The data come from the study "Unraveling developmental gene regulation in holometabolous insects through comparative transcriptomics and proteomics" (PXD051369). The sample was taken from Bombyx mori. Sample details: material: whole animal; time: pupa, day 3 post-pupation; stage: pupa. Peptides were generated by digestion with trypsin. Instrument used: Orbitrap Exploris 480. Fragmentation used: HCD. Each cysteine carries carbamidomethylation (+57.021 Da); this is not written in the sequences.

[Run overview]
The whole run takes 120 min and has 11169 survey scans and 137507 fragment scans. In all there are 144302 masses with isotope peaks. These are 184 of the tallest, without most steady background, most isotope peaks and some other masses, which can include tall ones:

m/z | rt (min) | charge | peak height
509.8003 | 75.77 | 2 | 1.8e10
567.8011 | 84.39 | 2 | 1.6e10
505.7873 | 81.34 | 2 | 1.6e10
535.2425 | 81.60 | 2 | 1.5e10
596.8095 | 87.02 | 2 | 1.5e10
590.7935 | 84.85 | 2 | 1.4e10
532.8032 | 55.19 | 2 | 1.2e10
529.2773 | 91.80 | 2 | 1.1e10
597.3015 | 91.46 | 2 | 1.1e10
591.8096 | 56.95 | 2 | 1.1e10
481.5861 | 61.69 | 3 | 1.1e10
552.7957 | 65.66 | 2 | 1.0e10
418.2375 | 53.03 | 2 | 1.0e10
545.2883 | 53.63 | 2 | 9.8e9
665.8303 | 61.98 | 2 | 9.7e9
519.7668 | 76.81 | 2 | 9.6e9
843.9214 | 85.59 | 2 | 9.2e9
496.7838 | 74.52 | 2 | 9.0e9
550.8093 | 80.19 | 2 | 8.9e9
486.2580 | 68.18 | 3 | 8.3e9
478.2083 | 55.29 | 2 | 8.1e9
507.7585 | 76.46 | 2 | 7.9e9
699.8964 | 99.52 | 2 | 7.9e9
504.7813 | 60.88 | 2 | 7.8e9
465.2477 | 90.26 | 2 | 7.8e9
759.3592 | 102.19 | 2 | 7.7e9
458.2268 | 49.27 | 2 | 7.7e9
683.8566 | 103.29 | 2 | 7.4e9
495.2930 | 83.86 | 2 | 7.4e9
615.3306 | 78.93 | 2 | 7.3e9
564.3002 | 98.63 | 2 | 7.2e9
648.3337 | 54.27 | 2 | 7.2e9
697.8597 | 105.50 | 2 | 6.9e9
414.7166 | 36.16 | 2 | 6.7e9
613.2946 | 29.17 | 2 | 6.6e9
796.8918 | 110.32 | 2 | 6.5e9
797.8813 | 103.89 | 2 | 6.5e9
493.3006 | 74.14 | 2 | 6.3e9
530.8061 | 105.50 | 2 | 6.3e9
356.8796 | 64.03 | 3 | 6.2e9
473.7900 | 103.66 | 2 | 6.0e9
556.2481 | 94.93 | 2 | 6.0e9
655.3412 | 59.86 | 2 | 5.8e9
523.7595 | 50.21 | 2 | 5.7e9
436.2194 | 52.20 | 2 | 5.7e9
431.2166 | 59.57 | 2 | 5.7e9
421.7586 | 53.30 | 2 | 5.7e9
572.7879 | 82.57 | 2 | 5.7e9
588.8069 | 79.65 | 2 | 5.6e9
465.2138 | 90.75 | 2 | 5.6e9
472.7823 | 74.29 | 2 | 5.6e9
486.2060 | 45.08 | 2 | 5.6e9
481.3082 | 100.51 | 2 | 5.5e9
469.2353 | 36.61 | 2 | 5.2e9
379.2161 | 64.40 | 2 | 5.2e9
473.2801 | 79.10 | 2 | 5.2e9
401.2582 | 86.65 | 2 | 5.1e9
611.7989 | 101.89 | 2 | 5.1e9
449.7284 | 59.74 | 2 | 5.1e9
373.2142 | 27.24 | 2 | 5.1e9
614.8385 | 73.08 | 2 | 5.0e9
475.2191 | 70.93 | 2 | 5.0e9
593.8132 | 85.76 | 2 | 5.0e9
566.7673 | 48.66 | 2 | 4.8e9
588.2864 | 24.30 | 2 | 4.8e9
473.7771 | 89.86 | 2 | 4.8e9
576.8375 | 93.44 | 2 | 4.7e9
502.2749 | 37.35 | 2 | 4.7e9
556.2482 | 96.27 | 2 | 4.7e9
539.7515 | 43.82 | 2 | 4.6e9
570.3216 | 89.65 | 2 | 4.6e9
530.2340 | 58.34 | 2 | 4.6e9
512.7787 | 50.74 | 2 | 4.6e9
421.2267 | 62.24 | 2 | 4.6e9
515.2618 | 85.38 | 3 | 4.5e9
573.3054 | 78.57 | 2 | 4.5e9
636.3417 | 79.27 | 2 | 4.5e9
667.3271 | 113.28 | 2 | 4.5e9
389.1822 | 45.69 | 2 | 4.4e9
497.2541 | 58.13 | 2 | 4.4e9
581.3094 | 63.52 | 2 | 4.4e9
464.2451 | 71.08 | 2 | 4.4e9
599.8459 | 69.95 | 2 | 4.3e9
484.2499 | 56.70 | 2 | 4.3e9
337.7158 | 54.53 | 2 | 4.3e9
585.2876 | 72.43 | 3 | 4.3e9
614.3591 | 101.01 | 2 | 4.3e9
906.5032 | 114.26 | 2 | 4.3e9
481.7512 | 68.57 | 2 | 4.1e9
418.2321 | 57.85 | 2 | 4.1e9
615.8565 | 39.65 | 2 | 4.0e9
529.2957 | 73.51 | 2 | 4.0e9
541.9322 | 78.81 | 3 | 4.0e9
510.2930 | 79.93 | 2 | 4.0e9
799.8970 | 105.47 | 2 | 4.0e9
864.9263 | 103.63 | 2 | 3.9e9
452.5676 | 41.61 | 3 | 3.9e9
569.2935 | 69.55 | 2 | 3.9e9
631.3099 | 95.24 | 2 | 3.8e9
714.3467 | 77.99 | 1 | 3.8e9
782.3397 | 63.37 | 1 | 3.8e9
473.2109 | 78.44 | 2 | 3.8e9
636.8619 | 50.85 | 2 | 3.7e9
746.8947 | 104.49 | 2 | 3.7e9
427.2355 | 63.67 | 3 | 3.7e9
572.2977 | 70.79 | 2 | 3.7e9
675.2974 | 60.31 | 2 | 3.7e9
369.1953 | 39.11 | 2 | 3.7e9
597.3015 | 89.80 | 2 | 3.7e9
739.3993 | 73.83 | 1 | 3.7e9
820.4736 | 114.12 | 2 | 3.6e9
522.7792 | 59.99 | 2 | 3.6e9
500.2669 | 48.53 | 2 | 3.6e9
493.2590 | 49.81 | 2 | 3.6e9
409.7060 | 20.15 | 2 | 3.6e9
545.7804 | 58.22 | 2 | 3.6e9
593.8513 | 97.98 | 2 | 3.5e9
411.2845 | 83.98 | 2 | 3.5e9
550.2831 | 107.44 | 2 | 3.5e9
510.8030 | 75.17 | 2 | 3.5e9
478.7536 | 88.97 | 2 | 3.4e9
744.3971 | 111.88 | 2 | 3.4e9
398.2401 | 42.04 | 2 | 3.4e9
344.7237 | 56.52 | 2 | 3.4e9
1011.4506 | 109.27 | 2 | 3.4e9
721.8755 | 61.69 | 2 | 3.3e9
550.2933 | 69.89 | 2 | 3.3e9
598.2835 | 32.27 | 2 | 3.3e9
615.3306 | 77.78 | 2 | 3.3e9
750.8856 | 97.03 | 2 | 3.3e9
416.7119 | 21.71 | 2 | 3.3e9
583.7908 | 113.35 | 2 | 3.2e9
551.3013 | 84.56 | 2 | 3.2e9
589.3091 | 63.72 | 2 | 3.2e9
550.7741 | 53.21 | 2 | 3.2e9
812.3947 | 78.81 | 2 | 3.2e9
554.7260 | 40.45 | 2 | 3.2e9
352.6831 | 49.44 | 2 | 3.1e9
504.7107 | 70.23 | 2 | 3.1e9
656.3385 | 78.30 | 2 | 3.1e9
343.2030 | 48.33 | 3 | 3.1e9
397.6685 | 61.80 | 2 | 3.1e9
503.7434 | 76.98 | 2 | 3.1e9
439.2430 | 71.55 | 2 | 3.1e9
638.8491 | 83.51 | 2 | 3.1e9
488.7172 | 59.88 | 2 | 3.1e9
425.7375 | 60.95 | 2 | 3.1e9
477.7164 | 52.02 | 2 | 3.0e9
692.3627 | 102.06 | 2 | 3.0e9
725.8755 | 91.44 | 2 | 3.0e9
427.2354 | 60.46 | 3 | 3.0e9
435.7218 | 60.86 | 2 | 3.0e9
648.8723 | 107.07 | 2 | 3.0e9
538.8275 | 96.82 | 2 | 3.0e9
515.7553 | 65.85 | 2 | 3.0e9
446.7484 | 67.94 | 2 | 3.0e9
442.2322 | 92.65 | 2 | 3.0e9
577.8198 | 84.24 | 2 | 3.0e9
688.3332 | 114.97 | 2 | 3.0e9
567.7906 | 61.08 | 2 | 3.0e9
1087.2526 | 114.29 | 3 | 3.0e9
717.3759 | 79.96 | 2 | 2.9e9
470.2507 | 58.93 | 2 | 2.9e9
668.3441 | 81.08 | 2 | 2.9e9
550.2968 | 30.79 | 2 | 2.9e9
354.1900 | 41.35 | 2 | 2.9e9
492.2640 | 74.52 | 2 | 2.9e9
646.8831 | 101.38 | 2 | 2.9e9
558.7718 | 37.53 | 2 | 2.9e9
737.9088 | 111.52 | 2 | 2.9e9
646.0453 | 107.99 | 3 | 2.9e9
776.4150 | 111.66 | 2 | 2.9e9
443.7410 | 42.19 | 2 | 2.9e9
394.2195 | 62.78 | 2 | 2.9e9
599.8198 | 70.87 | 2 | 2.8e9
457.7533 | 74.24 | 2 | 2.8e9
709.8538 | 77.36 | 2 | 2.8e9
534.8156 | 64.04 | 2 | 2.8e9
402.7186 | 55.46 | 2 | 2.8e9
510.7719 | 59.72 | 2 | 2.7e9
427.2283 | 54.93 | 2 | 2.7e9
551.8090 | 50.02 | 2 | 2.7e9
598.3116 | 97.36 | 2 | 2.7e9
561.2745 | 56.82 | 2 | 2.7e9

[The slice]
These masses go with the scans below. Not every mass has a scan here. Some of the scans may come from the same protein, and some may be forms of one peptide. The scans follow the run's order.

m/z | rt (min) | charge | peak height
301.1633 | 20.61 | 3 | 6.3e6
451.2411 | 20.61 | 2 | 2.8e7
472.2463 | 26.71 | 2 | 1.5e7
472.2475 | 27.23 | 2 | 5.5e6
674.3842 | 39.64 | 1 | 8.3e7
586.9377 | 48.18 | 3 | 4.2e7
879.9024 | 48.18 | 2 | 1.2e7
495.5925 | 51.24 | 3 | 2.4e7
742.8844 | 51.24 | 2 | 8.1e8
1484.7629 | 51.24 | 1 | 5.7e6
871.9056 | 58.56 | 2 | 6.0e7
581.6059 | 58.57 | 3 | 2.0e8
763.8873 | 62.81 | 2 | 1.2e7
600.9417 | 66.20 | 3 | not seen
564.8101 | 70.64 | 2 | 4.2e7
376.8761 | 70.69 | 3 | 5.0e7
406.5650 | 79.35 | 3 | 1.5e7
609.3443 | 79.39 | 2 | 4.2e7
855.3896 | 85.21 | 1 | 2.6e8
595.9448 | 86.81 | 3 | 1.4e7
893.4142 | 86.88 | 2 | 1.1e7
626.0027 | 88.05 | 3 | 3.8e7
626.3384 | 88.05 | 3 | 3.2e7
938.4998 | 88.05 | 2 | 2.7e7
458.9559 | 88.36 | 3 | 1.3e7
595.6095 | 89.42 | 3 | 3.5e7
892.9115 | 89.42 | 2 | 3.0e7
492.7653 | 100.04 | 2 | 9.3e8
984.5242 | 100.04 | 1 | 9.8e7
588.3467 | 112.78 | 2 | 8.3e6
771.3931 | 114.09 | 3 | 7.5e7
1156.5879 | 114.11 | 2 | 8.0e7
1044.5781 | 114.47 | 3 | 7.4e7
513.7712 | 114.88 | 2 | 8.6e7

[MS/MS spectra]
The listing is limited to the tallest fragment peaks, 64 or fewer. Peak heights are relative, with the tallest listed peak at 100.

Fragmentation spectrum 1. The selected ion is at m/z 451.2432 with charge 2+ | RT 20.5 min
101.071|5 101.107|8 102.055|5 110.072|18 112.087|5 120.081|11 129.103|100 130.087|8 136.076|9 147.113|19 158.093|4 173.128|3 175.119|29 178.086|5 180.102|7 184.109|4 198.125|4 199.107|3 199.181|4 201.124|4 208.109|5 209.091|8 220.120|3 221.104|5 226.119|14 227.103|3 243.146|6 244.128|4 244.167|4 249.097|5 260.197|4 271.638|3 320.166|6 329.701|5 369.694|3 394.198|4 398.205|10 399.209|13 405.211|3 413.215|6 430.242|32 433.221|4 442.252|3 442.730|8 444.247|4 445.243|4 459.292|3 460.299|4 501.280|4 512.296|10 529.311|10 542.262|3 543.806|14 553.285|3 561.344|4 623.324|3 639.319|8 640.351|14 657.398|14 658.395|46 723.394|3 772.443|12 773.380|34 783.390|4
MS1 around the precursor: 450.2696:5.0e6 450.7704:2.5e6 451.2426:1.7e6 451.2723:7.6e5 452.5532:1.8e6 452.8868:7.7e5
Peaks accounted for: 175.119 -> y1 +R, 430.242 -> y4 +PSA, 529.311 -> y5 +V, 773.380 -> y7 +DE, 244.128 -> b2 +KD, 158.093 -> y1-17, 413.215 -> y4-17, 226.119 -> b2-18, 227.103 -> b2-17, 101.107 -> a1, 442.730 -> precursor-17^2, 102.055 -> immonium E, 112.087 -> immonium R-17
Candidate sequences: {"KDEVPSAR": "very strong, 99%"}
Protein: Protein disulfide-isomerase (PDI, Q9GPH2)

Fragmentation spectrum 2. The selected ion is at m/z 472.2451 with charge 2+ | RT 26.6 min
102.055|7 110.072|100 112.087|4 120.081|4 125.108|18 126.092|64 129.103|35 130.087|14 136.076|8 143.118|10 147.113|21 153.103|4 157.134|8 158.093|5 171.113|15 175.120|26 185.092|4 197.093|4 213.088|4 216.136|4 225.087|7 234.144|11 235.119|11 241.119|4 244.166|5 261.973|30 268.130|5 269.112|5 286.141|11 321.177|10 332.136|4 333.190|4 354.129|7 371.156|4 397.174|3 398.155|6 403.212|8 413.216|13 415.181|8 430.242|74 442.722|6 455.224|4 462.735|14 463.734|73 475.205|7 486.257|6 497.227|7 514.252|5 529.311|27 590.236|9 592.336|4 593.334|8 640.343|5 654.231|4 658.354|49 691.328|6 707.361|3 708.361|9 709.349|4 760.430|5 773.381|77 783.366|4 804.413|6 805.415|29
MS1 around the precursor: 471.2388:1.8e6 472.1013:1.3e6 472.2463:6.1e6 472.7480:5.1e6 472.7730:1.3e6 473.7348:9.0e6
Relative to scan 1, the neutral mass is about 42.00 Da heavier. Shared peaks include that scan's y1, y4, y5 and y7.
Peaks accounted for: 175.120 -> y1 +R, 333.190 -> y3 +SA, 430.242 -> y4 +P, 529.311 -> y5 +V, 658.354 -> y6 +E, 773.381 -> y7 +D, 171.113 -> b1 +[Acetyl]-K, 286.141 -> b2 +D, 415.181 -> b3 +E, 514.252 -> b4 +V, 158.093 -> y1-17, 413.216 -> y4-17, 640.343 -> y6-18, 268.130 -> b2-18, 269.112 -> b2-17, 397.174 -> b3-18, 398.155 -> b3-17, 497.227 -> b4-17, 143.118 -> a1, 486.257 -> a4, 463.734 -> precursor-17^2, 185.092 -> int(PS), 102.055 -> immonium E, 112.087 -> immonium R-17
Candidate sequences: {"[Acetyl]-KDEVPSAR": "strong, 90%"}
Protein: Protein disulfide-isomerase (PDI, Q9GPH2)

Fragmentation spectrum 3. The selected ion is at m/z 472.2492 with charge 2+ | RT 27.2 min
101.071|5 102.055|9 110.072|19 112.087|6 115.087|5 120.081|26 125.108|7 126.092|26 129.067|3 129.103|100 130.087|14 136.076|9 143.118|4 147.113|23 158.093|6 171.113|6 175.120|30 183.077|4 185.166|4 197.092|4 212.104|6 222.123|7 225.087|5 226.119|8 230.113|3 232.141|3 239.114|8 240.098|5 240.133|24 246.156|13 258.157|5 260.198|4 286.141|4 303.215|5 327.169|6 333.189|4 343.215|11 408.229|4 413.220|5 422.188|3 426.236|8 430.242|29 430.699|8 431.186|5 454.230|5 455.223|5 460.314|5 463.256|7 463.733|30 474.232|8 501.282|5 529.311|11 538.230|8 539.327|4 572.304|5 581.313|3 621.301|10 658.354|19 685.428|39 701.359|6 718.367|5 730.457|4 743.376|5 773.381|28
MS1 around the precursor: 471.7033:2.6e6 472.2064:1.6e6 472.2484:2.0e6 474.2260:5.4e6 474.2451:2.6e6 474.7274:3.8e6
Same precursor as scan 2. The peaks in common include that scan's b1, b2, y1, y3, y4, y5, y6 and y7.
Peaks accounted for: 175.120 -> y1 +R, 246.156 -> y2 +A, 333.189 -> y3 +S, 430.242 -> y4 +P, 529.311 -> y5 +V, 658.354 -> y6 +E, 773.381 -> y7 +D, 171.113 -> b1 +[Acetyl]-K, 286.141 -> b2 +D, 158.093 -> y1-17, 413.220 -> y4-17, 143.118 -> a1, 463.733 -> precursor-17^2, 102.055 -> immonium E, 112.087 -> immonium R-17
Candidate sequences: {"[Acetyl]-KDEVPSAR": "strong, 90%"}
Protein: Protein disulfide-isomerase (PDI, Q9GPH2)

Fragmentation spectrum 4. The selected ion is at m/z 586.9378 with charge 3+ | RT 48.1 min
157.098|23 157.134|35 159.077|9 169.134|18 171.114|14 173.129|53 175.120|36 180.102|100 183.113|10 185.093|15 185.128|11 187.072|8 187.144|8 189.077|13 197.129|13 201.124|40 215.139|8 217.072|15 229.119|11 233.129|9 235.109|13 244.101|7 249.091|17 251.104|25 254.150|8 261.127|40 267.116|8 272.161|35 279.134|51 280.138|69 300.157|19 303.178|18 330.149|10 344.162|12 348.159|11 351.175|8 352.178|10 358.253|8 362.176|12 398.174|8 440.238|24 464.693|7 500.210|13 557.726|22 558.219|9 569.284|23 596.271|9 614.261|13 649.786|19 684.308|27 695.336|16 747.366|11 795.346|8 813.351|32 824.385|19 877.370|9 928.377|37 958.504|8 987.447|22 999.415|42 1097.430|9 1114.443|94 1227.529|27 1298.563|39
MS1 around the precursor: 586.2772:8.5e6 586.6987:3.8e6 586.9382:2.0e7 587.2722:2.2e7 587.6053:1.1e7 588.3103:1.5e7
Peaks accounted for: 175.120 -> y1 +R, 303.178 -> y2 +Q, 440.238 -> y3 +H, 569.284 -> y4 +E, 684.308 -> y5 +D, 813.351 -> y6 +E, 928.377 -> y7 +D, 464.693 -> y7^2, 999.415 -> y8 +A, 500.210 -> y8^2, 1114.443 -> y9 +D, 557.726 -> y9^2, 1227.529 -> y10 +I, 1298.563 -> y11 +A, 649.786 -> y11^2, 261.127 -> b2 +IM[Oxidation], 362.176 -> b3 +T, 795.346 -> y6-18, 398.174 -> y6-18^2, 197.129 -> b2-64, 344.162 -> b3-18, 233.129 -> a2, 157.134 -> int(AI-28), 159.077 -> int(DA-28), 171.114 -> int(VA), 173.129 -> int(TV-28), 183.113 -> int(TV-18), 185.128 -> int(AI), 187.072 -> int(DA), 201.124 -> int(TV), 229.119 -> int(ID), 249.091 -> int(M[Oxidation]T), 254.150 -> int(TVA-18), 272.161 -> int(TVA), 300.157 -> int(AID), 330.149 -> int(M[Oxidation]TV-18), 348.159 -> int(M[Oxidation]TV)
Candidate sequences: {"IM[Oxidation]TVAIDADEDEHQR": "very strong, 99%"}
Protein: Protein disulfide-isomerase (PDI, Q9GPH2)

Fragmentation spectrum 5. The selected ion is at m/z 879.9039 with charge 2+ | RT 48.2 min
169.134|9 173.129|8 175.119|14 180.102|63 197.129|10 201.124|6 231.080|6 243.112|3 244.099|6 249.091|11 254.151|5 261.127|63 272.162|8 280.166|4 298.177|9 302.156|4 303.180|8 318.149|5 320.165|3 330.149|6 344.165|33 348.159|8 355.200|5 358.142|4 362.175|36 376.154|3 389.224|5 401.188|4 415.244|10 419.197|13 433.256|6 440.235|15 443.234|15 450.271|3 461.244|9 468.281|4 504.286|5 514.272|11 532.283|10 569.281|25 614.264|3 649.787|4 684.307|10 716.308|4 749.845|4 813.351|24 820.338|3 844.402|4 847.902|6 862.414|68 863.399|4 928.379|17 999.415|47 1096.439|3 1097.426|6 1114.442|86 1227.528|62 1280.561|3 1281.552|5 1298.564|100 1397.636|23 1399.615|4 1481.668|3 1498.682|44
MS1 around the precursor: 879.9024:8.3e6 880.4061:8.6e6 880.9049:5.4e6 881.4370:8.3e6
The same neutral mass as scan 4, at another charge and at about the same time. The peaks in common include that scan's y5, y6, y7, y8, y9, y10, y11 and y11^2.
Peaks accounted for: 175.119 -> y1 +R, 303.180 -> y2 +Q, 440.235 -> y3 +H, 569.281 -> y4 +E, 684.307 -> y5 +D, 813.351 -> y6 +E, 928.379 -> y7 +D, 999.415 -> y8 +A, 1114.442 -> y9 +D, 1227.528 -> y10 +I, 614.264 -> y10^2, 1298.564 -> y11 +A, 649.787 -> y11^2, 1397.636 -> y12 +V, 1498.682 -> y13 +T, 749.845 -> y13^2, 261.127 -> b2 +IM[Oxidation], 362.175 -> b3 +T, 461.244 -> b4 +V, 532.283 -> b5 +A, 1096.439 -> y9-18, 1097.426 -> y9-17, 1280.561 -> y11-18, 197.129 -> b2-64, 298.177 -> b3-64, 344.165 -> b3-18, 443.234 -> b4-18, 468.281 -> b5-64, 514.272 -> b5-18, 504.286 -> a5, 847.902 -> precursor-64^2, 173.129 -> int(TV-28), 201.124 -> int(TV), 231.080 -> int(M[Oxidation]T-18), 249.091 -> int(M[Oxidation]T), 254.151 -> int(TVA-18), 272.162 -> int(TVA), 330.149 -> int(M[Oxidation]TV-18), 348.159 -> int(M[Oxidation]TV), 419.197 -> int(M[Oxidation]TVA)
Candidate sequences: {"IM[Oxidation]TVAIDADEDEHQR": "very strong, 99%"}
Protein: Protein disulfide-isomerase (PDI, Q9GPH2)

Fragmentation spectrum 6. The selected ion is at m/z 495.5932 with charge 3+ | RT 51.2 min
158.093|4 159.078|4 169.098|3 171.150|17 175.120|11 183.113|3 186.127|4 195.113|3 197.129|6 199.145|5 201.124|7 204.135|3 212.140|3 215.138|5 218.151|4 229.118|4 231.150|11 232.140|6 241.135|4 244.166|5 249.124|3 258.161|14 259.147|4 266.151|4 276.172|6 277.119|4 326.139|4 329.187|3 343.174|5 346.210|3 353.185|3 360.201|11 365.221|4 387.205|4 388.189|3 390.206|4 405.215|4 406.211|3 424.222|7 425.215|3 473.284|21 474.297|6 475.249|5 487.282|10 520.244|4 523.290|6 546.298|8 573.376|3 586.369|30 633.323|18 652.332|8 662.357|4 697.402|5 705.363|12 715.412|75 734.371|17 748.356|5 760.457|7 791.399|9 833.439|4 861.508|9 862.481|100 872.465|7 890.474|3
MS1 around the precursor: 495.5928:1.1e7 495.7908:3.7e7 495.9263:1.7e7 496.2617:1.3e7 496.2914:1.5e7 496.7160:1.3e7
Peaks accounted for: 218.151 -> y2 +AK, 346.210 -> y3 +Q, 475.249 -> y4 +E, 633.323 -> y6 +SA, 734.371 -> y7 +T, 833.439 -> y8 +V, 159.078 -> b2 +TG, 353.185 -> b4 +PP, 424.222 -> b5 +A, 523.290 -> b6 +V, 652.332 -> b7 +E, 201.124 -> y2-17, 329.187 -> y3-17, 406.211 -> b5-18
Candidate sequences: {"TGPPAVEVTSAEQAK": "very strong, 99%"}
Protein: Protein disulfide-isomerase (PDI, Q9GPH2)
Probable second peptide in the scan: KFELIQGR (2+), giving 175.120 -> y1, 232.140 -> y2, 276.172 -> b2, 360.201 -> y3, 405.215 -> b3, 473.284 -> y4, 586.369 -> y5, 715.412 -> y6, 862.481 -> y7

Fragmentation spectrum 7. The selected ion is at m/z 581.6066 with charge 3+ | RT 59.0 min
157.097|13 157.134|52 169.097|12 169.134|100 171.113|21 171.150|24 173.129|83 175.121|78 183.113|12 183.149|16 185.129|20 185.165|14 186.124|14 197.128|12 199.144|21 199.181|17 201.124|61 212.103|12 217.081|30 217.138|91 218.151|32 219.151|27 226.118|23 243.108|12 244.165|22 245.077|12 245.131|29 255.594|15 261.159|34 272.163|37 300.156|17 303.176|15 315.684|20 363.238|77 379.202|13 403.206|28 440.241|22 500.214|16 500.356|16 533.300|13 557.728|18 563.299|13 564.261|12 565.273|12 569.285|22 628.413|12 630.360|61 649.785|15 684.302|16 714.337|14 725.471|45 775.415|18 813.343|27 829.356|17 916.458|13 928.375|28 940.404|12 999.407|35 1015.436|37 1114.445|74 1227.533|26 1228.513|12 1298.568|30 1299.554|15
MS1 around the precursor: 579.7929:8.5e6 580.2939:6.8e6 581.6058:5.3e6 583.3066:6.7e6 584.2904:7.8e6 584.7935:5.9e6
Against scan 4, the neutral mass is about 15.99 Da lighter. Shared peaks include scan 4's y7, y8, y8^2, y9, y9^2, y10, y11 and y11^2. Shifted by that mass: scan 4's b2 to 245.131.
Peaks accounted for: 175.121 -> y1 +R, 303.176 -> y2 +Q, 440.241 -> y3 +H, 569.285 -> y4 +E, 684.302 -> y5 +D, 813.343 -> y6 +E, 928.375 -> y7 +D, 999.407 -> y8 +A, 500.214 -> y8^2, 1114.445 -> y9 +D, 557.728 -> y9^2, 1227.533 -> y10 +I, 1298.568 -> y11 +A, 649.785 -> y11^2, 245.131 -> b2 +IM, 217.138 -> a2, 272.163 -> int(TVA), 300.156 -> int(AID), 403.206 -> int(MTVA)
Candidate sequences: {"IMTVAIDADEDEHQR": "very strong, 99%"}
Protein: Protein disulfide-isomerase (PDI, Q9GPH2)

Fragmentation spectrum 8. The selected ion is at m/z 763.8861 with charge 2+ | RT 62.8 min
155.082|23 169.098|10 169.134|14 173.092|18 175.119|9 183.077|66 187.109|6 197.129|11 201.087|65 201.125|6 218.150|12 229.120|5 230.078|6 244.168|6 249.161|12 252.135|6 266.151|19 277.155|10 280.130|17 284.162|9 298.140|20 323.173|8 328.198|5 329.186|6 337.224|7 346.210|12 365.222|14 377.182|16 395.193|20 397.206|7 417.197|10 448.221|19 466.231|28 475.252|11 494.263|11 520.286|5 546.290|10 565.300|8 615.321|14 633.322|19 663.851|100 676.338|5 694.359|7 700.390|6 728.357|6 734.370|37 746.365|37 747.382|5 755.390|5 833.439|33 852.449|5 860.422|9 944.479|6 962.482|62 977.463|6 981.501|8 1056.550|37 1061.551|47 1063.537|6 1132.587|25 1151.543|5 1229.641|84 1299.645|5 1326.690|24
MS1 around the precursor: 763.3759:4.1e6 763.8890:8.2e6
Relative to scan 6, the neutral mass is about 42.00 Da heavier. Recurring here: that scan's y2, y3, y4, y6, y7 and y8. Shifted by that mass: scan 6's b4 to 395.193, b5 to 466.231, b6 to 565.300.
Peaks accounted for: 218.150 -> y2 +AK, 346.210 -> y3 +Q, 475.252 -> y4 +E, 546.290 -> y5 +A, 633.322 -> y6 +S, 734.370 -> y7 +T, 833.439 -> y8 +V, 962.482 -> y9 +E, 1061.551 -> y10 +V, 1132.587 -> y11 +A, 1229.641 -> y12 +P, 615.321 -> y12^2, 1326.690 -> y13 +P, 663.851 -> y13^2, 201.087 -> b2 +[Acetyl]-TG, 298.140 -> b3 +P, 395.193 -> b4 +P, 466.231 -> b5 +A, 565.300 -> b6 +V, 201.125 -> y2-17, 328.198 -> y3-18, 329.186 -> y3-17, 944.479 -> y9-18, 183.077 -> b2-18, 280.130 -> b3-18, 377.182 -> b4-18, 448.221 -> b5-18, 676.338 -> b7-18, 173.092 -> a2, 155.082 -> int(GP), 169.098 -> int(PA), 229.120 -> int(VE), 252.135 -> int(GPP), 266.151 -> int(PPA), 323.173 -> int(GPPA), 365.222 -> int(PPAV), 397.206 -> int(PAVE), 417.197 -> int(EVTS), 494.263 -> int(PPAVE)
Candidate sequences: {"[Acetyl]-TGPPAVEVTSAEQAK": "strong, 85%", "something unlisted": "very weak, 15%"}
Protein: Protein disulfide-isomerase (PDI, Q9GPH2)

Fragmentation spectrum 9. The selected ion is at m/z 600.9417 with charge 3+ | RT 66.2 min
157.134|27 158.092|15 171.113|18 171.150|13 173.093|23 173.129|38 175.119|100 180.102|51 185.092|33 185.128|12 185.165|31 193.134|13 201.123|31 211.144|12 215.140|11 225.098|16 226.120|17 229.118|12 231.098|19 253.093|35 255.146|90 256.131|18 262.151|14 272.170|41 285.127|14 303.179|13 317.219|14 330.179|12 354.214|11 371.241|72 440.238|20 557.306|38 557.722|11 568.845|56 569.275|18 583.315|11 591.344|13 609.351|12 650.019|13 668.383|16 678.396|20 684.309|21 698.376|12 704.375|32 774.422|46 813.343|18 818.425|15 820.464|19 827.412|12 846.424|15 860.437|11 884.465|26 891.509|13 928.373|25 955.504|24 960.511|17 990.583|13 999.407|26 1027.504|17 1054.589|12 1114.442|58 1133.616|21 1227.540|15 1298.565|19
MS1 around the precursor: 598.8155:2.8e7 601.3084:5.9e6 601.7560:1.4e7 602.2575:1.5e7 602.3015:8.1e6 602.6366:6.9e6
Relative to scan 5, this peptide measures about 42.01 Da heavier. The peaks in common include that scan's y4, y5, y6, y7, y8, y9, y10 and y11.
Peaks accounted for: 175.119 -> y1 +R, 303.179 -> y2 +Q, 440.238 -> y3 +H, 569.275 -> y4 +E, 684.309 -> y5 +D, 813.343 -> y6 +E, 928.373 -> y7 +D, 999.407 -> y8 +A, 1114.442 -> y9 +D, 557.722 -> y9^2, 1227.540 -> y10 +I, 1298.565 -> y11 +A, 158.092 -> y1-17, 285.127 -> b2-18
Candidate sequences: {"[Acetyl]-IM[Oxidation]TVAIDADEDEHQR": "moderate, 80%", "something unlisted": "very weak, 20%"}
Protein: Protein disulfide-isomerase (PDI, Q9GPH2), if the peptide is right

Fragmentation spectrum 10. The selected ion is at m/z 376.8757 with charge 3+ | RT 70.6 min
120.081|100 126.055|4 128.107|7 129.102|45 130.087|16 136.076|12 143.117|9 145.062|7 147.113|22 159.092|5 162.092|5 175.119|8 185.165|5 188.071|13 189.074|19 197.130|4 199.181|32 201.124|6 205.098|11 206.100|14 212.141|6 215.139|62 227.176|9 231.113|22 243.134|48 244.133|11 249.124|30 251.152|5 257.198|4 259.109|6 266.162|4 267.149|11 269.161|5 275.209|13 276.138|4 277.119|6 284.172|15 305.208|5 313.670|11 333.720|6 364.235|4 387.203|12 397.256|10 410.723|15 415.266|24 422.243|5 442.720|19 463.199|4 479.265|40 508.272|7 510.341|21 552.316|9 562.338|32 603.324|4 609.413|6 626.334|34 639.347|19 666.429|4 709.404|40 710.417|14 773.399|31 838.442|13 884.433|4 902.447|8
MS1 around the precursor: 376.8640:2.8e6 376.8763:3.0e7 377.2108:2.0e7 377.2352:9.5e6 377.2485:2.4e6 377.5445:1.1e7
Peaks accounted for: 147.113 -> y1 +K, 275.209 -> y2 +K, 422.243 -> y3 +M[Oxidation], 479.265 -> y4 +G, 626.334 -> y5 +F, 313.670 -> y5^2, 773.399 -> y6 +F, 387.203 -> y6^2, 902.447 -> y7 +E, 508.272 -> y8^2 +L, 227.176 -> b2 +IL, 129.102 -> y1-18, 130.087 -> y1-17, 257.198 -> y2-18, 415.266 -> y4-64, 562.338 -> y5-64, 709.404 -> y6-64, 838.442 -> y7-64, 884.433 -> y7-18, 442.720 -> y7-18^2, 199.181 -> a2, 120.081 -> immonium F
Candidate sequences: {"ILEFFGM[Oxidation]KK": "very strong, 99%"}
Protein: Protein disulfide-isomerase (PDI, Q9GPH2)

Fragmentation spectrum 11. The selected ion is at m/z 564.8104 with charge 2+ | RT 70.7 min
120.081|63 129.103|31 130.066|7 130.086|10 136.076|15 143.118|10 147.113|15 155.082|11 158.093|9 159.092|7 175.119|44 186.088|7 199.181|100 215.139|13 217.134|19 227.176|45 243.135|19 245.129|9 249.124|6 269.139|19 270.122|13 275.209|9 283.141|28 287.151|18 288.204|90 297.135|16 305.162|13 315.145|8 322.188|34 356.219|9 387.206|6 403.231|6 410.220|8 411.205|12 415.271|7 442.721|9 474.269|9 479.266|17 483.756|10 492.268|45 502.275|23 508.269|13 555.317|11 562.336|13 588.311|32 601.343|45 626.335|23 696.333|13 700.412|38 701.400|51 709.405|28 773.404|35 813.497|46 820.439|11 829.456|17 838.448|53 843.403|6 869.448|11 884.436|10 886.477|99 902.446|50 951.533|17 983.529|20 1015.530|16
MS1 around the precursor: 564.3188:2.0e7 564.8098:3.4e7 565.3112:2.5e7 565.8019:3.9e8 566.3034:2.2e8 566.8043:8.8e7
The same neutral mass as scan 10, at another charge and at about the same time. Shared peaks include scan 10's y1, y2, y4, y5, y6, y6^2, y7 and y8^2.
Peaks accounted for: 147.113 -> y1 +K, 275.209 -> y2 +K, 479.266 -> y4 +GM[Oxidation], 626.335 -> y5 +F, 773.404 -> y6 +F, 387.206 -> y6^2, 902.446 -> y7 +E, 1015.530 -> y8 +L, 508.269 -> y8^2, 227.176 -> b2 +IL, 356.219 -> b3 +E, 129.103 -> y1-18, 130.086 -> y1-17, 415.271 -> y4-64, 562.336 -> y5-64, 305.162 -> y5-17^2, 709.405 -> y6-64, 838.448 -> y7-64, 884.436 -> y7-18, 442.721 -> y7-18^2, 951.533 -> y8-64, 199.181 -> a2, 120.081 -> immonium F
Candidate sequences: {"ILEFFGM[Oxidation]KK": "very strong, 99%"}
Protein: Protein disulfide-isomerase (PDI, Q9GPH2)
Probable second peptide in the scan: FPGQLNADLR (2+), giving 175.119 -> y1, 245.129 -> b2, 288.204 -> y2, 403.231 -> y3, 474.269 -> y4, 588.311 -> y5, 701.400 -> y6, 829.456 -> y7, 843.403 -> b8, 886.477 -> y8, 983.529 -> y9

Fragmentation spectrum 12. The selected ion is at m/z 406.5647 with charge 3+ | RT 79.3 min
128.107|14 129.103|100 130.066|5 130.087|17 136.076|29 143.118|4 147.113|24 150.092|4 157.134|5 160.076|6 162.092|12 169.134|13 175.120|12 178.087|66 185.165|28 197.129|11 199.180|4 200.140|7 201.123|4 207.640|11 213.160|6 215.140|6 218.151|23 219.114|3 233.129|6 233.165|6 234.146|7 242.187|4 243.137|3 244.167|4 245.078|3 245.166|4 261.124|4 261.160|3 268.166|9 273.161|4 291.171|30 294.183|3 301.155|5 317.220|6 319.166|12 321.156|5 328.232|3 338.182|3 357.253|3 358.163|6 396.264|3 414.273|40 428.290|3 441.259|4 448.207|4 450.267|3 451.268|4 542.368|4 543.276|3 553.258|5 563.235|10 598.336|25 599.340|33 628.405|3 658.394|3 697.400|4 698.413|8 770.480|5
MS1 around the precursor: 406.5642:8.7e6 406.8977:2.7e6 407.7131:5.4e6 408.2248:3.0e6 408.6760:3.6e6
Peaks accounted for: 147.113 -> y1 +K, 218.151 -> y2 +A, 317.220 -> y3 +V, 414.273 -> y4 +P, 207.640 -> y4^2, 542.368 -> y5 +K, 328.232 -> y6^2 +L, 770.480 -> y7 +D, 450.267 -> y8^2 +E, 319.166 -> b2 +[Acetyl]-YL, 448.207 -> b3 +E, 563.235 -> b4 +D, 129.103 -> y1-18, 130.087 -> y1-17, 200.140 -> y2-18, 201.123 -> y2-17, 396.264 -> y4-18, 441.259 -> y8-18^2, 301.155 -> b2-18, 178.087 -> a1, 291.171 -> a2, 169.134 -> int(PV-28), 197.129 -> int(PV), 242.187 -> int(LK), 245.078 -> int(ED), 268.166 -> int(PVA), 358.163 -> int(LED), 136.076 -> immonium Y
Candidate sequences: {"[Acetyl]-YLEDLKPVAK": "strong, 90%"}
Protein: Protein disulfide-isomerase (PDI, Q9GPH2)

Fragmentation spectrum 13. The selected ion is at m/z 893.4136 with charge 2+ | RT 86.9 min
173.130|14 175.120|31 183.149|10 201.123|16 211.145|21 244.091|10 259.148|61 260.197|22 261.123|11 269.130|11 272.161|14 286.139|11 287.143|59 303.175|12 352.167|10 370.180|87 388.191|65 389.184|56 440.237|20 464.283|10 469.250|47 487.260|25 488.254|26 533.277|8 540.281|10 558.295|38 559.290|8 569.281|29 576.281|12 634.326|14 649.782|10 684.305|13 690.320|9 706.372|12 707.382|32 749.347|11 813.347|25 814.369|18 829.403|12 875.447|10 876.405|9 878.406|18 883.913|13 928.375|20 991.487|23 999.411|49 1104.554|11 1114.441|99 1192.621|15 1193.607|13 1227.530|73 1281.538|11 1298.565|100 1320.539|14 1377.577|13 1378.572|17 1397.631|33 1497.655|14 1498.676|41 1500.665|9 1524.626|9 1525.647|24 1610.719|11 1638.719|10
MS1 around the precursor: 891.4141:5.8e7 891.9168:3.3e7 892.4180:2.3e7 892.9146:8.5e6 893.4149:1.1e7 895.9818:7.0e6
Relative to scan 7, the neutral mass is about 43.01 Da heavier. Recurring here: scan 7's y5, y6, y7, y8, y9, y10, y11 and y11^2.
Peaks accounted for: 175.120 -> y1 +R, 303.175 -> y2 +Q, 440.237 -> y3 +H, 569.281 -> y4 +E, 684.305 -> y5 +D, 813.347 -> y6 +E, 928.375 -> y7 +D, 999.411 -> y8 +A, 1114.441 -> y9 +D, 1227.530 -> y10 +I, 1298.565 -> y11 +A, 649.782 -> y11^2, 1397.631 -> y12 +V, 1498.676 -> y13 +T, 389.184 -> b3 +[Carbamyl]-IMT, 488.254 -> b4 +V, 559.290 -> b5 +A, 1281.538 -> y11-17, 690.320 -> y12-18^2, 173.130 -> int(TV-28), 201.123 -> int(TV), 272.161 -> int(TVA)
Candidate sequences: {"[Carbamyl]-IMTVAIDADEDEHQR": "strong, 85%", "something unlisted": "very weak, 15%"}
Protein: Protein disulfide-isomerase (PDI, Q9GPH2)

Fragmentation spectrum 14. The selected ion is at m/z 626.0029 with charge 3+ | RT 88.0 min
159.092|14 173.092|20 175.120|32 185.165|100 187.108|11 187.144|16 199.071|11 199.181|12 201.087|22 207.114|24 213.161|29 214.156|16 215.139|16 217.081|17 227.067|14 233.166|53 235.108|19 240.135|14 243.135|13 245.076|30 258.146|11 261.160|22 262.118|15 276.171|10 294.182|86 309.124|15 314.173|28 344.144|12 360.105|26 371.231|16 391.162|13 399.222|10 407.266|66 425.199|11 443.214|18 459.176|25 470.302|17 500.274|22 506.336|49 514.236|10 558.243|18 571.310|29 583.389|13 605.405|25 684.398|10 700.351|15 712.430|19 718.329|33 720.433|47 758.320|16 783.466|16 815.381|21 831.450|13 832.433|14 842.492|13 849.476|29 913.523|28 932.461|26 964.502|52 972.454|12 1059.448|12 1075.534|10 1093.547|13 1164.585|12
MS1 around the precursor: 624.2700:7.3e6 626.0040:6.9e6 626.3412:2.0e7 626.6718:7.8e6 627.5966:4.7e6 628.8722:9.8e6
Peaks accounted for: 294.182 -> y2 +FK, 407.266 -> y3 +L, 506.336 -> y4 +V, 605.405 -> y5 +V, 720.433 -> y6 +D, 849.476 -> y7 +E, 964.502 -> y8 +D, 1093.547 -> y9 +E, 1164.585 -> y10 +A, 832.433 -> y14^2, 213.161 -> b2 +VI, 470.302 -> b4 +KE, 583.389 -> b5 +L, 712.430 -> b6 +E, 783.466 -> b7 +A, 276.171 -> y2-18, 1075.534 -> y9-18, 185.165 -> a2, 173.092 -> int(EA-28), 201.087 -> int(EA), 215.139 -> int(EL-28), 217.081 -> int(ED-28), 227.067 -> int(ED-18), 233.166 -> int(LF-28), 240.135 -> int(KE-18), 243.135 -> int(EL), 245.076 -> int(ED), 258.146 -> int(KE), 261.160 -> int(LF), 314.173 -> int(LEA), 344.144 -> int(EDV), 360.105 -> int(DED), 371.231 -> int(IKE), 443.214 -> int(ELEA), 459.176 -> int(DEDV), 500.274 -> int(KELE)
Candidate sequences: {"VIKELEAEDEDVVLFK": "very strong, 99%"}
Protein: Protein disulfide-isomerase (PDI, Q9GPH2)

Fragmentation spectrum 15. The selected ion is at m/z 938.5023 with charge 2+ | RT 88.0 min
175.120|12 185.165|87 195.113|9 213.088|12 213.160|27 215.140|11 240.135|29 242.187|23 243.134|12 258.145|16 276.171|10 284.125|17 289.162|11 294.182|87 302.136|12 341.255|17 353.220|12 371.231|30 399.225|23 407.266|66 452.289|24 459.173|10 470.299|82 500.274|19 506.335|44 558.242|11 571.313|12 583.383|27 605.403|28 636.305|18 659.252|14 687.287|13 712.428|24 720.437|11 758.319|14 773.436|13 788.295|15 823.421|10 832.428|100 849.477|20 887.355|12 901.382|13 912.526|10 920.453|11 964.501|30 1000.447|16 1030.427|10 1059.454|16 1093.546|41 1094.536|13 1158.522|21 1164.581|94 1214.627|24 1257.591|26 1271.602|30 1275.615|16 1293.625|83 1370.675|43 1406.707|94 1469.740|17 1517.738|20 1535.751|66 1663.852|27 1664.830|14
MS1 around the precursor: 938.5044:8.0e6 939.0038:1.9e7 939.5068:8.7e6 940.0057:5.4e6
The same neutral mass as scan 14, in a different charge state and at about the same time. Shared peaks include scan 14's y4, y5, y6, y7, y8, y9, y10 and y14^2.
Peaks accounted for: 294.182 -> y2 +FK, 407.266 -> y3 +L, 506.335 -> y4 +V, 605.403 -> y5 +V, 720.437 -> y6 +D, 849.477 -> y7 +E, 964.501 -> y8 +D, 1093.546 -> y9 +E, 1164.581 -> y10 +A, 1293.625 -> y11 +E, 1406.707 -> y12 +L, 1535.751 -> y13 +E, 1663.852 -> y14 +K, 832.428 -> y14^2, 213.160 -> b2 +VI, 341.255 -> b3 +K, 470.299 -> b4 +E, 583.383 -> b5 +L, 712.428 -> b6 +E, 1271.602 -> b11, 636.305 -> b11^2, 1370.675 -> b12 +V, 1469.740 -> b13 +V, 276.171 -> y2-18, 1275.615 -> y11-18, 1517.738 -> y13-18, 823.421 -> y14-18^2, 452.289 -> b4-18, 185.165 -> a2, 215.140 -> int(EL-28), 240.135 -> int(KE-18), 242.187 -> int(IK), 243.134 -> int(EL), 258.145 -> int(KE), 353.220 -> int(IKE-18), 371.231 -> int(IKE), 459.173 -> int(DEDV), 500.274 -> int(KELE)
Candidate sequences: {"VIKELEAEDEDVVLFK": "very strong, 99%"}
Protein: Protein disulfide-isomerase (PDI, Q9GPH2)

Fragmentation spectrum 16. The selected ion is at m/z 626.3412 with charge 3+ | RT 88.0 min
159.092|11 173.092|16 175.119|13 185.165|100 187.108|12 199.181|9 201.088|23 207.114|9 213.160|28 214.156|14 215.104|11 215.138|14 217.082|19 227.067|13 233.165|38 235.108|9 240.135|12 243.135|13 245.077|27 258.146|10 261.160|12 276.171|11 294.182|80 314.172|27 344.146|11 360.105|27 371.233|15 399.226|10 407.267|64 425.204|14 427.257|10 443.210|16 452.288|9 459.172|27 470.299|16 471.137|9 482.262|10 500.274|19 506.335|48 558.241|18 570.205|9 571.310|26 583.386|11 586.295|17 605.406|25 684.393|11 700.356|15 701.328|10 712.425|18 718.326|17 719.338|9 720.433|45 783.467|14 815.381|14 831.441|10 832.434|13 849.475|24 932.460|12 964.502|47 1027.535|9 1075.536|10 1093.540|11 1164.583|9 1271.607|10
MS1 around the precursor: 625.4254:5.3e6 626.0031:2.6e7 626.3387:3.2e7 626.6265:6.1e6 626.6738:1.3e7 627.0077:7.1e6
Peaks accounted for: 294.182 -> y2 +FK, 407.267 -> y3 +L, 506.335 -> y4 +V, 605.406 -> y5 +V, 720.433 -> y6 +D, 849.475 -> y7 +E, 964.502 -> y8 +D, 1093.540 -> y9 +E, 1164.583 -> y10 +A, 832.434 -> y14^2, 213.160 -> b2 +VI, 470.299 -> b4 +KE, 583.386 -> b5 +L, 712.425 -> b6 +E, 783.467 -> b7 +A, 1027.535 -> b9 +ED, 1271.607 -> b11 +ED, 276.171 -> y2-18, 1075.536 -> y9-18, 452.288 -> b4-18, 185.165 -> a2, 173.092 -> int(EA-28), 187.108 -> int(DV-28), 201.088 -> int(EA), 215.104 -> int(DV), 215.138 -> int(EL-28), 217.082 -> int(ED-28), 227.067 -> int(ED-18), 233.165 -> int(LF-28), 240.135 -> int(KE-18), 243.135 -> int(EL), 245.077 -> int(ED), 258.146 -> int(KE), 261.160 -> int(LF), 314.172 -> int(LEA), 344.146 -> int(EDV), 360.105 -> int(DED), 371.233 -> int(IKE), 427.257 -> int(DVVL), 459.172 -> int(DEDV), 500.274 -> int(KELE)
Candidate sequences: {"VIKELEAEDEDVVLFK with an M+1 precursor": "very strong, 99%"}
Protein: Protein disulfide-isomerase (PDI, Q9GPH2)

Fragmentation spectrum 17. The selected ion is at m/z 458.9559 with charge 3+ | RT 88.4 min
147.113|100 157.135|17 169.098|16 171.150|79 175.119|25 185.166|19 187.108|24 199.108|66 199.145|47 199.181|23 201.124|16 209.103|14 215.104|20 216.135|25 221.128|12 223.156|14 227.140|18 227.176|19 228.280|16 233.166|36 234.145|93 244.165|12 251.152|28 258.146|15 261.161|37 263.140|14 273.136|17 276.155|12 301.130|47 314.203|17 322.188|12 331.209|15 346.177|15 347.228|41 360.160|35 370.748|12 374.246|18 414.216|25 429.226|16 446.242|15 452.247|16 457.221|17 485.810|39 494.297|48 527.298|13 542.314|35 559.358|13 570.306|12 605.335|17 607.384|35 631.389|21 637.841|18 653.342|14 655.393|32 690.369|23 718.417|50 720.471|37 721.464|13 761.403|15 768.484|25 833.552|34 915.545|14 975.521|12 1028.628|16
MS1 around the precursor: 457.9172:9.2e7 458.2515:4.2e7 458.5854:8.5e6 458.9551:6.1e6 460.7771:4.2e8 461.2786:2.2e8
Peaks accounted for: 147.113 -> y1 +K, 234.145 -> y2 +S, 347.228 -> y3 +L, 494.297 -> y4 +F, 607.384 -> y5 +I, 720.471 -> y6 +L, 833.552 -> y7 +L, 485.810 -> y8^2 +H, 631.389 -> y10^2 +KY, 542.314 -> b4, 655.393 -> b5 +L, 768.484 -> b6 +L, 1028.628 -> b8 +IF, 216.135 -> y2-18, 374.246 -> int(LIF), 414.216 -> int(YHL), 429.226 -> int(KYH), 527.298 -> int(YHLL)
Candidate sequences: {"IKYHLLIFLSK": "very strong, 99%"}
Protein: Protein disulfide-isomerase (PDI, Q9GPH2)

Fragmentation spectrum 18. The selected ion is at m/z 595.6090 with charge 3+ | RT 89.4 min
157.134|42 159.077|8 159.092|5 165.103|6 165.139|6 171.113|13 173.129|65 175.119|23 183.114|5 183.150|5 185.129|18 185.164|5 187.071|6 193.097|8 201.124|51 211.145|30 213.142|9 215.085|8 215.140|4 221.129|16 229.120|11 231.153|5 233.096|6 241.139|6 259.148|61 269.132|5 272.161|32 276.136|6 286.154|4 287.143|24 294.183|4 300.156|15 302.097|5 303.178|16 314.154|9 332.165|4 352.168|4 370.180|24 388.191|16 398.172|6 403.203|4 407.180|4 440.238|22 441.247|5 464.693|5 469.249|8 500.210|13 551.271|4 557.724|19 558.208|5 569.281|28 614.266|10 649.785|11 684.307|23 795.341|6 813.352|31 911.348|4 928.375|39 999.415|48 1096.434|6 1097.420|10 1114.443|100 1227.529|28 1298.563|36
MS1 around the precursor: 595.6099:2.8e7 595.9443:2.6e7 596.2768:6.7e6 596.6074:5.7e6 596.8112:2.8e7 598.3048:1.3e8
Compared with scan 7, the neutral mass is about 42.01 Da heavier. The peaks in common include scan 7's y7, y8, y8^2, y9, y9^2, y10, y11 and y11^2. Moved by the same mass: that scan's b2 to 287.143.
Peaks accounted for: 175.119 -> y1 +R, 303.178 -> y2 +Q, 440.238 -> y3 +H, 569.281 -> y4 +E, 684.307 -> y5 +D, 813.352 -> y6 +E, 407.180 -> y6^2, 928.375 -> y7 +D, 464.693 -> y7^2, 999.415 -> y8 +A, 500.210 -> y8^2, 1114.443 -> y9 +D, 557.724 -> y9^2, 1227.529 -> y10 +I, 614.266 -> y10^2, 1298.563 -> y11 +A, 649.785 -> y11^2, 287.143 -> b2 +[Acetyl]-IM, 388.191 -> b3 +T, 286.154 -> y2-17, 551.271 -> y4-18, 276.136 -> y4-18^2, 795.341 -> y6-18, 398.172 -> y6-18^2, 911.348 -> y7-17, 1096.434 -> y9-18, 1097.420 -> y9-17, 269.132 -> b2-18, 370.180 -> b3-18, 469.249 -> b4-18, 259.148 -> a2, 157.134 -> int(AI-28), 159.077 -> int(DA-28), 171.113 -> int(VA), 173.129 -> int(TV-28), 183.114 -> int(TV-18), 185.129 -> int(AI), 187.071 -> int(DA), 201.124 -> int(TV), 215.085 -> int(MT-18), 229.120 -> int(ID), 233.096 -> int(MT), 272.161 -> int(TVA), 300.156 -> int(AID), 302.097 -> int(DAD), 314.154 -> int(MTV-18), 332.165 -> int(MTV), 403.203 -> int(MTVA)
Candidate sequences: {"[Acetyl]-IMTVAIDADEDEHQR": "moderate, 75%", "something unlisted": "very weak, 25%"}
Protein: Protein disulfide-isomerase (PDI, Q9GPH2), if the peptide is right

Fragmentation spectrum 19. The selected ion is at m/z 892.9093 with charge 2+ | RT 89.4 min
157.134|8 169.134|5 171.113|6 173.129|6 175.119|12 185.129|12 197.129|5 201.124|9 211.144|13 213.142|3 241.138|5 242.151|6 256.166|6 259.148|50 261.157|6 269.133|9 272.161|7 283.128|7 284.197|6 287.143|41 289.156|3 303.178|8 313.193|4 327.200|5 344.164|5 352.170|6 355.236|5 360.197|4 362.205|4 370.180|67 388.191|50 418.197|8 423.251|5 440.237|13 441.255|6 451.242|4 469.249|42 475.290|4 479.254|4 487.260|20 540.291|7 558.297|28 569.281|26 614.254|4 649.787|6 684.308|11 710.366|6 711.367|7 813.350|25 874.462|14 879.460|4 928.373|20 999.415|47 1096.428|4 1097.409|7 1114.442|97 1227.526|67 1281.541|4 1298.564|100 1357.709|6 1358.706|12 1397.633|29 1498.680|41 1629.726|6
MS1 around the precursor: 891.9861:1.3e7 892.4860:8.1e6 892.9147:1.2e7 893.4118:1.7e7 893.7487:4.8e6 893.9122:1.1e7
Compared with scan 7, this peptide measures about 42.01 Da heavier. The peaks in common include that scan's y5, y6, y7, y8, y9, y10, y11 and y11^2. Shifted by that mass: that scan's b2 to 287.143.
Peaks accounted for: 175.119 -> y1 +R, 303.178 -> y2 +Q, 440.237 -> y3 +H, 569.281 -> y4 +E, 684.308 -> y5 +D, 813.350 -> y6 +E, 928.373 -> y7 +D, 999.415 -> y8 +A, 1114.442 -> y9 +D, 1227.526 -> y10 +I, 1298.564 -> y11 +A, 649.787 -> y11^2, 1397.633 -> y12 +V, 1498.680 -> y13 +T, 1629.726 -> y14 +M, 287.143 -> b2 +[Acetyl]-IM, 388.191 -> b3 +T, 487.260 -> b4 +V, 558.297 -> b5 +A, 1096.428 -> y9-18, 1097.409 -> y9-17, 1281.541 -> y11-17, 269.133 -> b2-18, 370.180 -> b3-18, 469.249 -> b4-18, 540.291 -> b5-18, 259.148 -> a2, 360.197 -> a3, 157.134 -> int(AI-28), 171.113 -> int(VA), 173.129 -> int(TV-28), 185.129 -> int(AI), 201.124 -> int(TV), 272.161 -> int(TVA), 284.197 -> int(VAI)
Candidate sequences: {"[Acetyl]-IMTVAIDADEDEHQR": "strong, 85%", "something unlisted": "very weak, 15%"}
Protein: Protein disulfide-isomerase (PDI, Q9GPH2)

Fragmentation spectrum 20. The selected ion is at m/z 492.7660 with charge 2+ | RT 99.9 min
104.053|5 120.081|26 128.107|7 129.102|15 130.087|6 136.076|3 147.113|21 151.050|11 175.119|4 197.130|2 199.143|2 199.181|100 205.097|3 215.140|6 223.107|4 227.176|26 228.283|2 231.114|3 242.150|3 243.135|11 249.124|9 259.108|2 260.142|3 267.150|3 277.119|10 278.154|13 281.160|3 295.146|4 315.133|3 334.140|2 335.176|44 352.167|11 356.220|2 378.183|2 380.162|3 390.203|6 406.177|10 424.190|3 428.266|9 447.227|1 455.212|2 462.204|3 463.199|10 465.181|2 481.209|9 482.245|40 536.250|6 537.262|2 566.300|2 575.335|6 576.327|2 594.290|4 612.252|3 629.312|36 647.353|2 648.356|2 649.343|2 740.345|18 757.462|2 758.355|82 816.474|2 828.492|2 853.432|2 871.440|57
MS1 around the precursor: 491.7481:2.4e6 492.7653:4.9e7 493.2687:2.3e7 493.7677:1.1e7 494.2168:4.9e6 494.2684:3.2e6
Compared with scan 10, the neutral mass is about 144.09 Da lighter. The peaks in common include scan 10's b2 and y1. Moved by the same mass: that scan's y3 to 278.154 (y2 here), y4 to 335.176 (y3 here), y5 to 482.245 (y4 here), y6 to 629.312 (y5 here), y7 to 758.355 (y6 here).
Peaks accounted for: 147.113 -> y1 +K, 278.154 -> y2 +M, 335.176 -> y3 +G, 482.245 -> y4 +F, 629.312 -> y5 +F, 758.355 -> y6 +E, 871.440 -> y7 +L, 227.176 -> b2 +IL, 356.220 -> b3 +E, 129.102 -> y1-18, 130.087 -> y1-17, 260.142 -> y2-18, 740.345 -> y6-18, 853.432 -> y7-18, 199.181 -> a2, 205.097 -> int(FG), 215.140 -> int(LE-28), 243.135 -> int(LE), 249.124 -> int(EF-28), 259.108 -> int(EF-18), 267.150 -> int(FF-28), 277.119 -> int(EF), 295.146 -> int(FF), 352.167 -> int(FFG), 390.203 -> int(LEF), 406.177 -> int(EFF-18), 424.190 -> int(EFF), 481.209 -> int(EFFG), 104.053 -> immonium M, 120.081 -> immonium F
Candidate sequences: {"ILEFFGMK": "very strong, 99%"}
Protein: Protein disulfide-isomerase (PDI, Q9GPH2)

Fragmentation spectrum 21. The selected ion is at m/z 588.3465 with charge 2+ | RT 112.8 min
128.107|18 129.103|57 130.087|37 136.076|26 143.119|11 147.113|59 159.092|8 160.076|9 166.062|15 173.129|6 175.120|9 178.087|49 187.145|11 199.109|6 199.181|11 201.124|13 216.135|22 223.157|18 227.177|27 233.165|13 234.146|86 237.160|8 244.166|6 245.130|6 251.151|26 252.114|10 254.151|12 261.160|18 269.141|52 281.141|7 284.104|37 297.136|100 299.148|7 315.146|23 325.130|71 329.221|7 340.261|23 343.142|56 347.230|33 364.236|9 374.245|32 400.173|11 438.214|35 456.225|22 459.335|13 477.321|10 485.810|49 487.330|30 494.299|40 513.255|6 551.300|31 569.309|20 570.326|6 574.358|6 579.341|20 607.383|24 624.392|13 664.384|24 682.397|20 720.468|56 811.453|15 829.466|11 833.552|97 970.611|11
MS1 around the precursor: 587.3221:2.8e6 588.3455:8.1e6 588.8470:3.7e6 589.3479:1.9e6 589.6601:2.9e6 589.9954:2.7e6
Compared with scan 17, this peptide measures about 199.17 Da lighter. Shared peaks include scan 17's y1, y2, y3, y4, y5, y6, y7 and y8^2. Shifted by that mass: scan 17's b4 to 343.142 (b2 here), b5 to 456.225 (b3 here), b6 to 569.309 (b4 here), b8 to 829.466 (b6 here).
Peaks accounted for: 147.113 -> y1 +K, 234.146 -> y2 +S, 347.230 -> y3 +L, 494.299 -> y4 +F, 607.383 -> y5 +I, 720.468 -> y6 +L, 833.552 -> y7 +L, 970.611 -> y8 +H, 485.810 -> y8^2, 343.142 -> b2 +[Acetyl]-YH, 456.225 -> b3 +L, 569.309 -> b4 +L, 682.397 -> b5 +I, 829.466 -> b6 +F, 129.103 -> y1-18, 130.087 -> y1-17, 216.135 -> y2-18, 329.221 -> y3-18, 325.130 -> b2-18, 438.214 -> b3-18, 551.300 -> b4-18, 664.384 -> b5-18, 811.453 -> b6-18, 178.087 -> a1, 315.146 -> a2, 579.341 -> precursor-18^2, 173.129 -> int(LS-28), 199.181 -> int(LL-28), 201.124 -> int(LS), 223.157 -> int(HL-28), 227.177 -> int(LL), 233.165 -> int(IF-28), 251.151 -> int(HL), 261.160 -> int(IF), 340.261 -> int(LLI), 364.236 -> int(HLL), 374.245 -> int(LIF), 477.321 -> int(HLLI), 487.330 -> int(LLIF), 136.076 -> immonium Y
Candidate sequences: {"[Acetyl]-YHLLIFLSK": "strong, 85%", "something unlisted": "very weak, 15%"}
Protein: Protein disulfide-isomerase (PDI, Q9GPH2)

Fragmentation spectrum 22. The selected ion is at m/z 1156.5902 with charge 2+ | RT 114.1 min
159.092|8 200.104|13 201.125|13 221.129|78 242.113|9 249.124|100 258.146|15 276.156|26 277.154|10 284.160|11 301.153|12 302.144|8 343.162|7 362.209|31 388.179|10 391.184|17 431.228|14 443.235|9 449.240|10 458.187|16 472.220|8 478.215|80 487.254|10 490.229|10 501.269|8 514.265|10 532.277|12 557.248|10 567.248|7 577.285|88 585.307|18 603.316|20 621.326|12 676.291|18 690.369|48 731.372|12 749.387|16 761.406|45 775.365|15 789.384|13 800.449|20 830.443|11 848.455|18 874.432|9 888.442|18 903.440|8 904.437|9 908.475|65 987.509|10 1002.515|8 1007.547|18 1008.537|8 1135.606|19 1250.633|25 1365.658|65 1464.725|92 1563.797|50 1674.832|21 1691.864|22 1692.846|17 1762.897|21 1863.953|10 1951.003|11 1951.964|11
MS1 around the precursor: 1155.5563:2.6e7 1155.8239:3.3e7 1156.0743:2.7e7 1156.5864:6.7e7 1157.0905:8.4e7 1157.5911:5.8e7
Peaks accounted for: 276.156 -> y2 +EK, 391.184 -> y3 +D, 478.215 -> y4 +S, 577.285 -> y5 +V, 690.369 -> y6 +I, 761.406 -> y7 +A, 908.475 -> y8 +F, 1007.547 -> y9 +V, 1135.606 -> y10 +Q, 1250.633 -> y11 +D, 1365.658 -> y12 +D, 1464.725 -> y13 +V, 1563.797 -> y14 +V, 1691.864 -> y15 +Q, 1762.897 -> y16 +A, 1863.953 -> y17 +T, 249.124 -> b2 +TF, 362.209 -> b3 +L, 449.240 -> b4 +S, 621.326 -> b6 +TA, 749.387 -> b7 +Q, 848.455 -> b8 +V, 258.146 -> y2-18, 1674.832 -> y15-17, 431.228 -> b4-18, 532.277 -> b5-18, 603.316 -> b6-18, 731.372 -> b7-18, 830.443 -> b8-18, 221.129 -> a2, 200.104 -> int(AQ), 201.125 -> int(LS), 301.153 -> int(TAQ), 343.162 -> int(DQV), 458.187 -> int(VDDQ), 490.229 -> int(DQVF)
Candidate sequences: {"TFLSTAQVVDDQVFAIVSDEK": "very strong, 99%"}
Protein: Protein disulfide-isomerase (PDI, Q9GPH2)

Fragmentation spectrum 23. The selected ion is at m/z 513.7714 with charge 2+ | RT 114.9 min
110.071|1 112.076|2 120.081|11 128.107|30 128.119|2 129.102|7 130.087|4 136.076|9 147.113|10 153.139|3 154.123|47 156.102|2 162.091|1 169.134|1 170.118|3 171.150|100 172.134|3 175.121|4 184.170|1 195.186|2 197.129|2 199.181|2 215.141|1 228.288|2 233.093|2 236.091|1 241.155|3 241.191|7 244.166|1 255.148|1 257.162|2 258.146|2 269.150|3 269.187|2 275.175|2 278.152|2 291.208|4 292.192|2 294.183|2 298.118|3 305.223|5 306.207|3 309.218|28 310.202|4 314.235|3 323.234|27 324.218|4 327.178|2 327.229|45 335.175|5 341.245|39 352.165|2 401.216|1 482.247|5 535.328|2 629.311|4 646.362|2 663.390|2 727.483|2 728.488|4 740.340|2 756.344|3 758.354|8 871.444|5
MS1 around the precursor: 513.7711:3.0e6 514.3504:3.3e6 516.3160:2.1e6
Against scan 20, this peptide measures about 42.01 Da heavier. Shared peaks include that scan's y1, y2, y3, y4, y5, y6 and y7. Shifted by that mass: that scan's b2 to 269.187.
Peaks accounted for: 147.113 -> y1 +K, 278.152 -> y2 +M, 335.175 -> y3 +G, 482.247 -> y4 +F, 629.311 -> y5 +F, 758.354 -> y6 +E, 871.444 -> y7 +L, 156.102 -> b1 +[Acetyl]-I, 269.187 -> b2 +L, 129.102 -> y1-18, 130.087 -> y1-17, 740.340 -> y6-18, 128.107 -> a1, 241.191 -> a2, 120.081 -> immonium F
Candidate sequences: {"[Acetyl]-ILEFFGMK": "moderate, 75%", "something unlisted": "very weak, 25%"}
Protein: Protein disulfide-isomerase (PDI, Q9GPH2), if the peptide is right

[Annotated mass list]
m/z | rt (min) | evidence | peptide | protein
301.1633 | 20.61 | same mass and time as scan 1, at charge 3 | KDEVPSAR | PDI
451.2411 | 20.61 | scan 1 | KDEVPSAR | PDI
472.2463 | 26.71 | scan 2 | [Acetyl]-KDEVPSAR | PDI
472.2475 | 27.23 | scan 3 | [Acetyl]-KDEVPSAR | PDI
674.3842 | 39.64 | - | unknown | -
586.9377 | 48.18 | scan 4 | IM[Oxidation]TVAIDADEDEHQR | PDI
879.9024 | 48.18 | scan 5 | IM[Oxidation]TVAIDADEDEHQR | PDI
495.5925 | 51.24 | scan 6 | TGPPAVEVTSAEQAK | PDI
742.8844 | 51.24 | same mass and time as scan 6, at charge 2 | TGPPAVEVTSAEQAK | PDI
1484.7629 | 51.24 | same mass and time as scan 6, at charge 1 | TGPPAVEVTSAEQAK | PDI
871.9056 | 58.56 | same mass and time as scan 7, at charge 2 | IMTVAIDADEDEHQR | PDI
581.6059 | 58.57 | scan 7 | IMTVAIDADEDEHQR | PDI
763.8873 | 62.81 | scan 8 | [Acetyl]-TGPPAVEVTSAEQAK | PDI
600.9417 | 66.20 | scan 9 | [Acetyl]-IM[Oxidation]TVAIDADEDEHQR (uncertain) | PDI, if the peptide is right
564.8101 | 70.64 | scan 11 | ILEFFGM[Oxidation]KK | PDI
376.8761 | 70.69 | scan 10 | ILEFFGM[Oxidation]KK | PDI
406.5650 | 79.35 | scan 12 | [Acetyl]-YLEDLKPVAK | PDI
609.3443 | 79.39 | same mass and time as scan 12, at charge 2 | [Acetyl]-YLEDLKPVAK | PDI
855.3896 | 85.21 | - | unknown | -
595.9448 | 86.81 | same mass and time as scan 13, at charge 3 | [Carbamyl]-IMTVAIDADEDEHQR | PDI
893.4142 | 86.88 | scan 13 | [Carbamyl]-IMTVAIDADEDEHQR | PDI
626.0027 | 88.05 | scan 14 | VIKELEAEDEDVVLFK | PDI
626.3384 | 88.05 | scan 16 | VIKELEAEDEDVVLFK with an M+1 precursor | PDI
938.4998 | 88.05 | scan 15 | VIKELEAEDEDVVLFK | PDI
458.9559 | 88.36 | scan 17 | IKYHLLIFLSK | PDI
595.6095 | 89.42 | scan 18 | [Acetyl]-IMTVAIDADEDEHQR (uncertain) | PDI, if the peptide is right
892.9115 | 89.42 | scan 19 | [Acetyl]-IMTVAIDADEDEHQR | PDI
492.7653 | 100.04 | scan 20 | ILEFFGMK | PDI
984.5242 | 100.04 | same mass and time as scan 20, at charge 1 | ILEFFGMK | PDI
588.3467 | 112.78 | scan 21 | [Acetyl]-YHLLIFLSK | PDI
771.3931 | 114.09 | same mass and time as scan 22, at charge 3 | TFLSTAQVVDDQVFAIVSDEK | PDI
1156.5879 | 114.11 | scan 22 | TFLSTAQVVDDQVFAIVSDEK | PDI
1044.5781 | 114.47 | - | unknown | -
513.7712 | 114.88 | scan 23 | [Acetyl]-ILEFFGMK (uncertain) | PDI, if the peptide is right

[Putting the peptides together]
- Scans 1, 2, 3, 4, 5, 6, 7, 8, 10, 11, 12, 13, 14, 15, 16, 17, 19, 20, 21 and 22: 10 peptides of Protein disulfide-isomerase (PDI, Q9GPH2). These scans cover residues 130-144, 168-204, 251-261, 269-278 and 284-314 of its 494 residues. Scans 9, 18 and 23 may belong here too.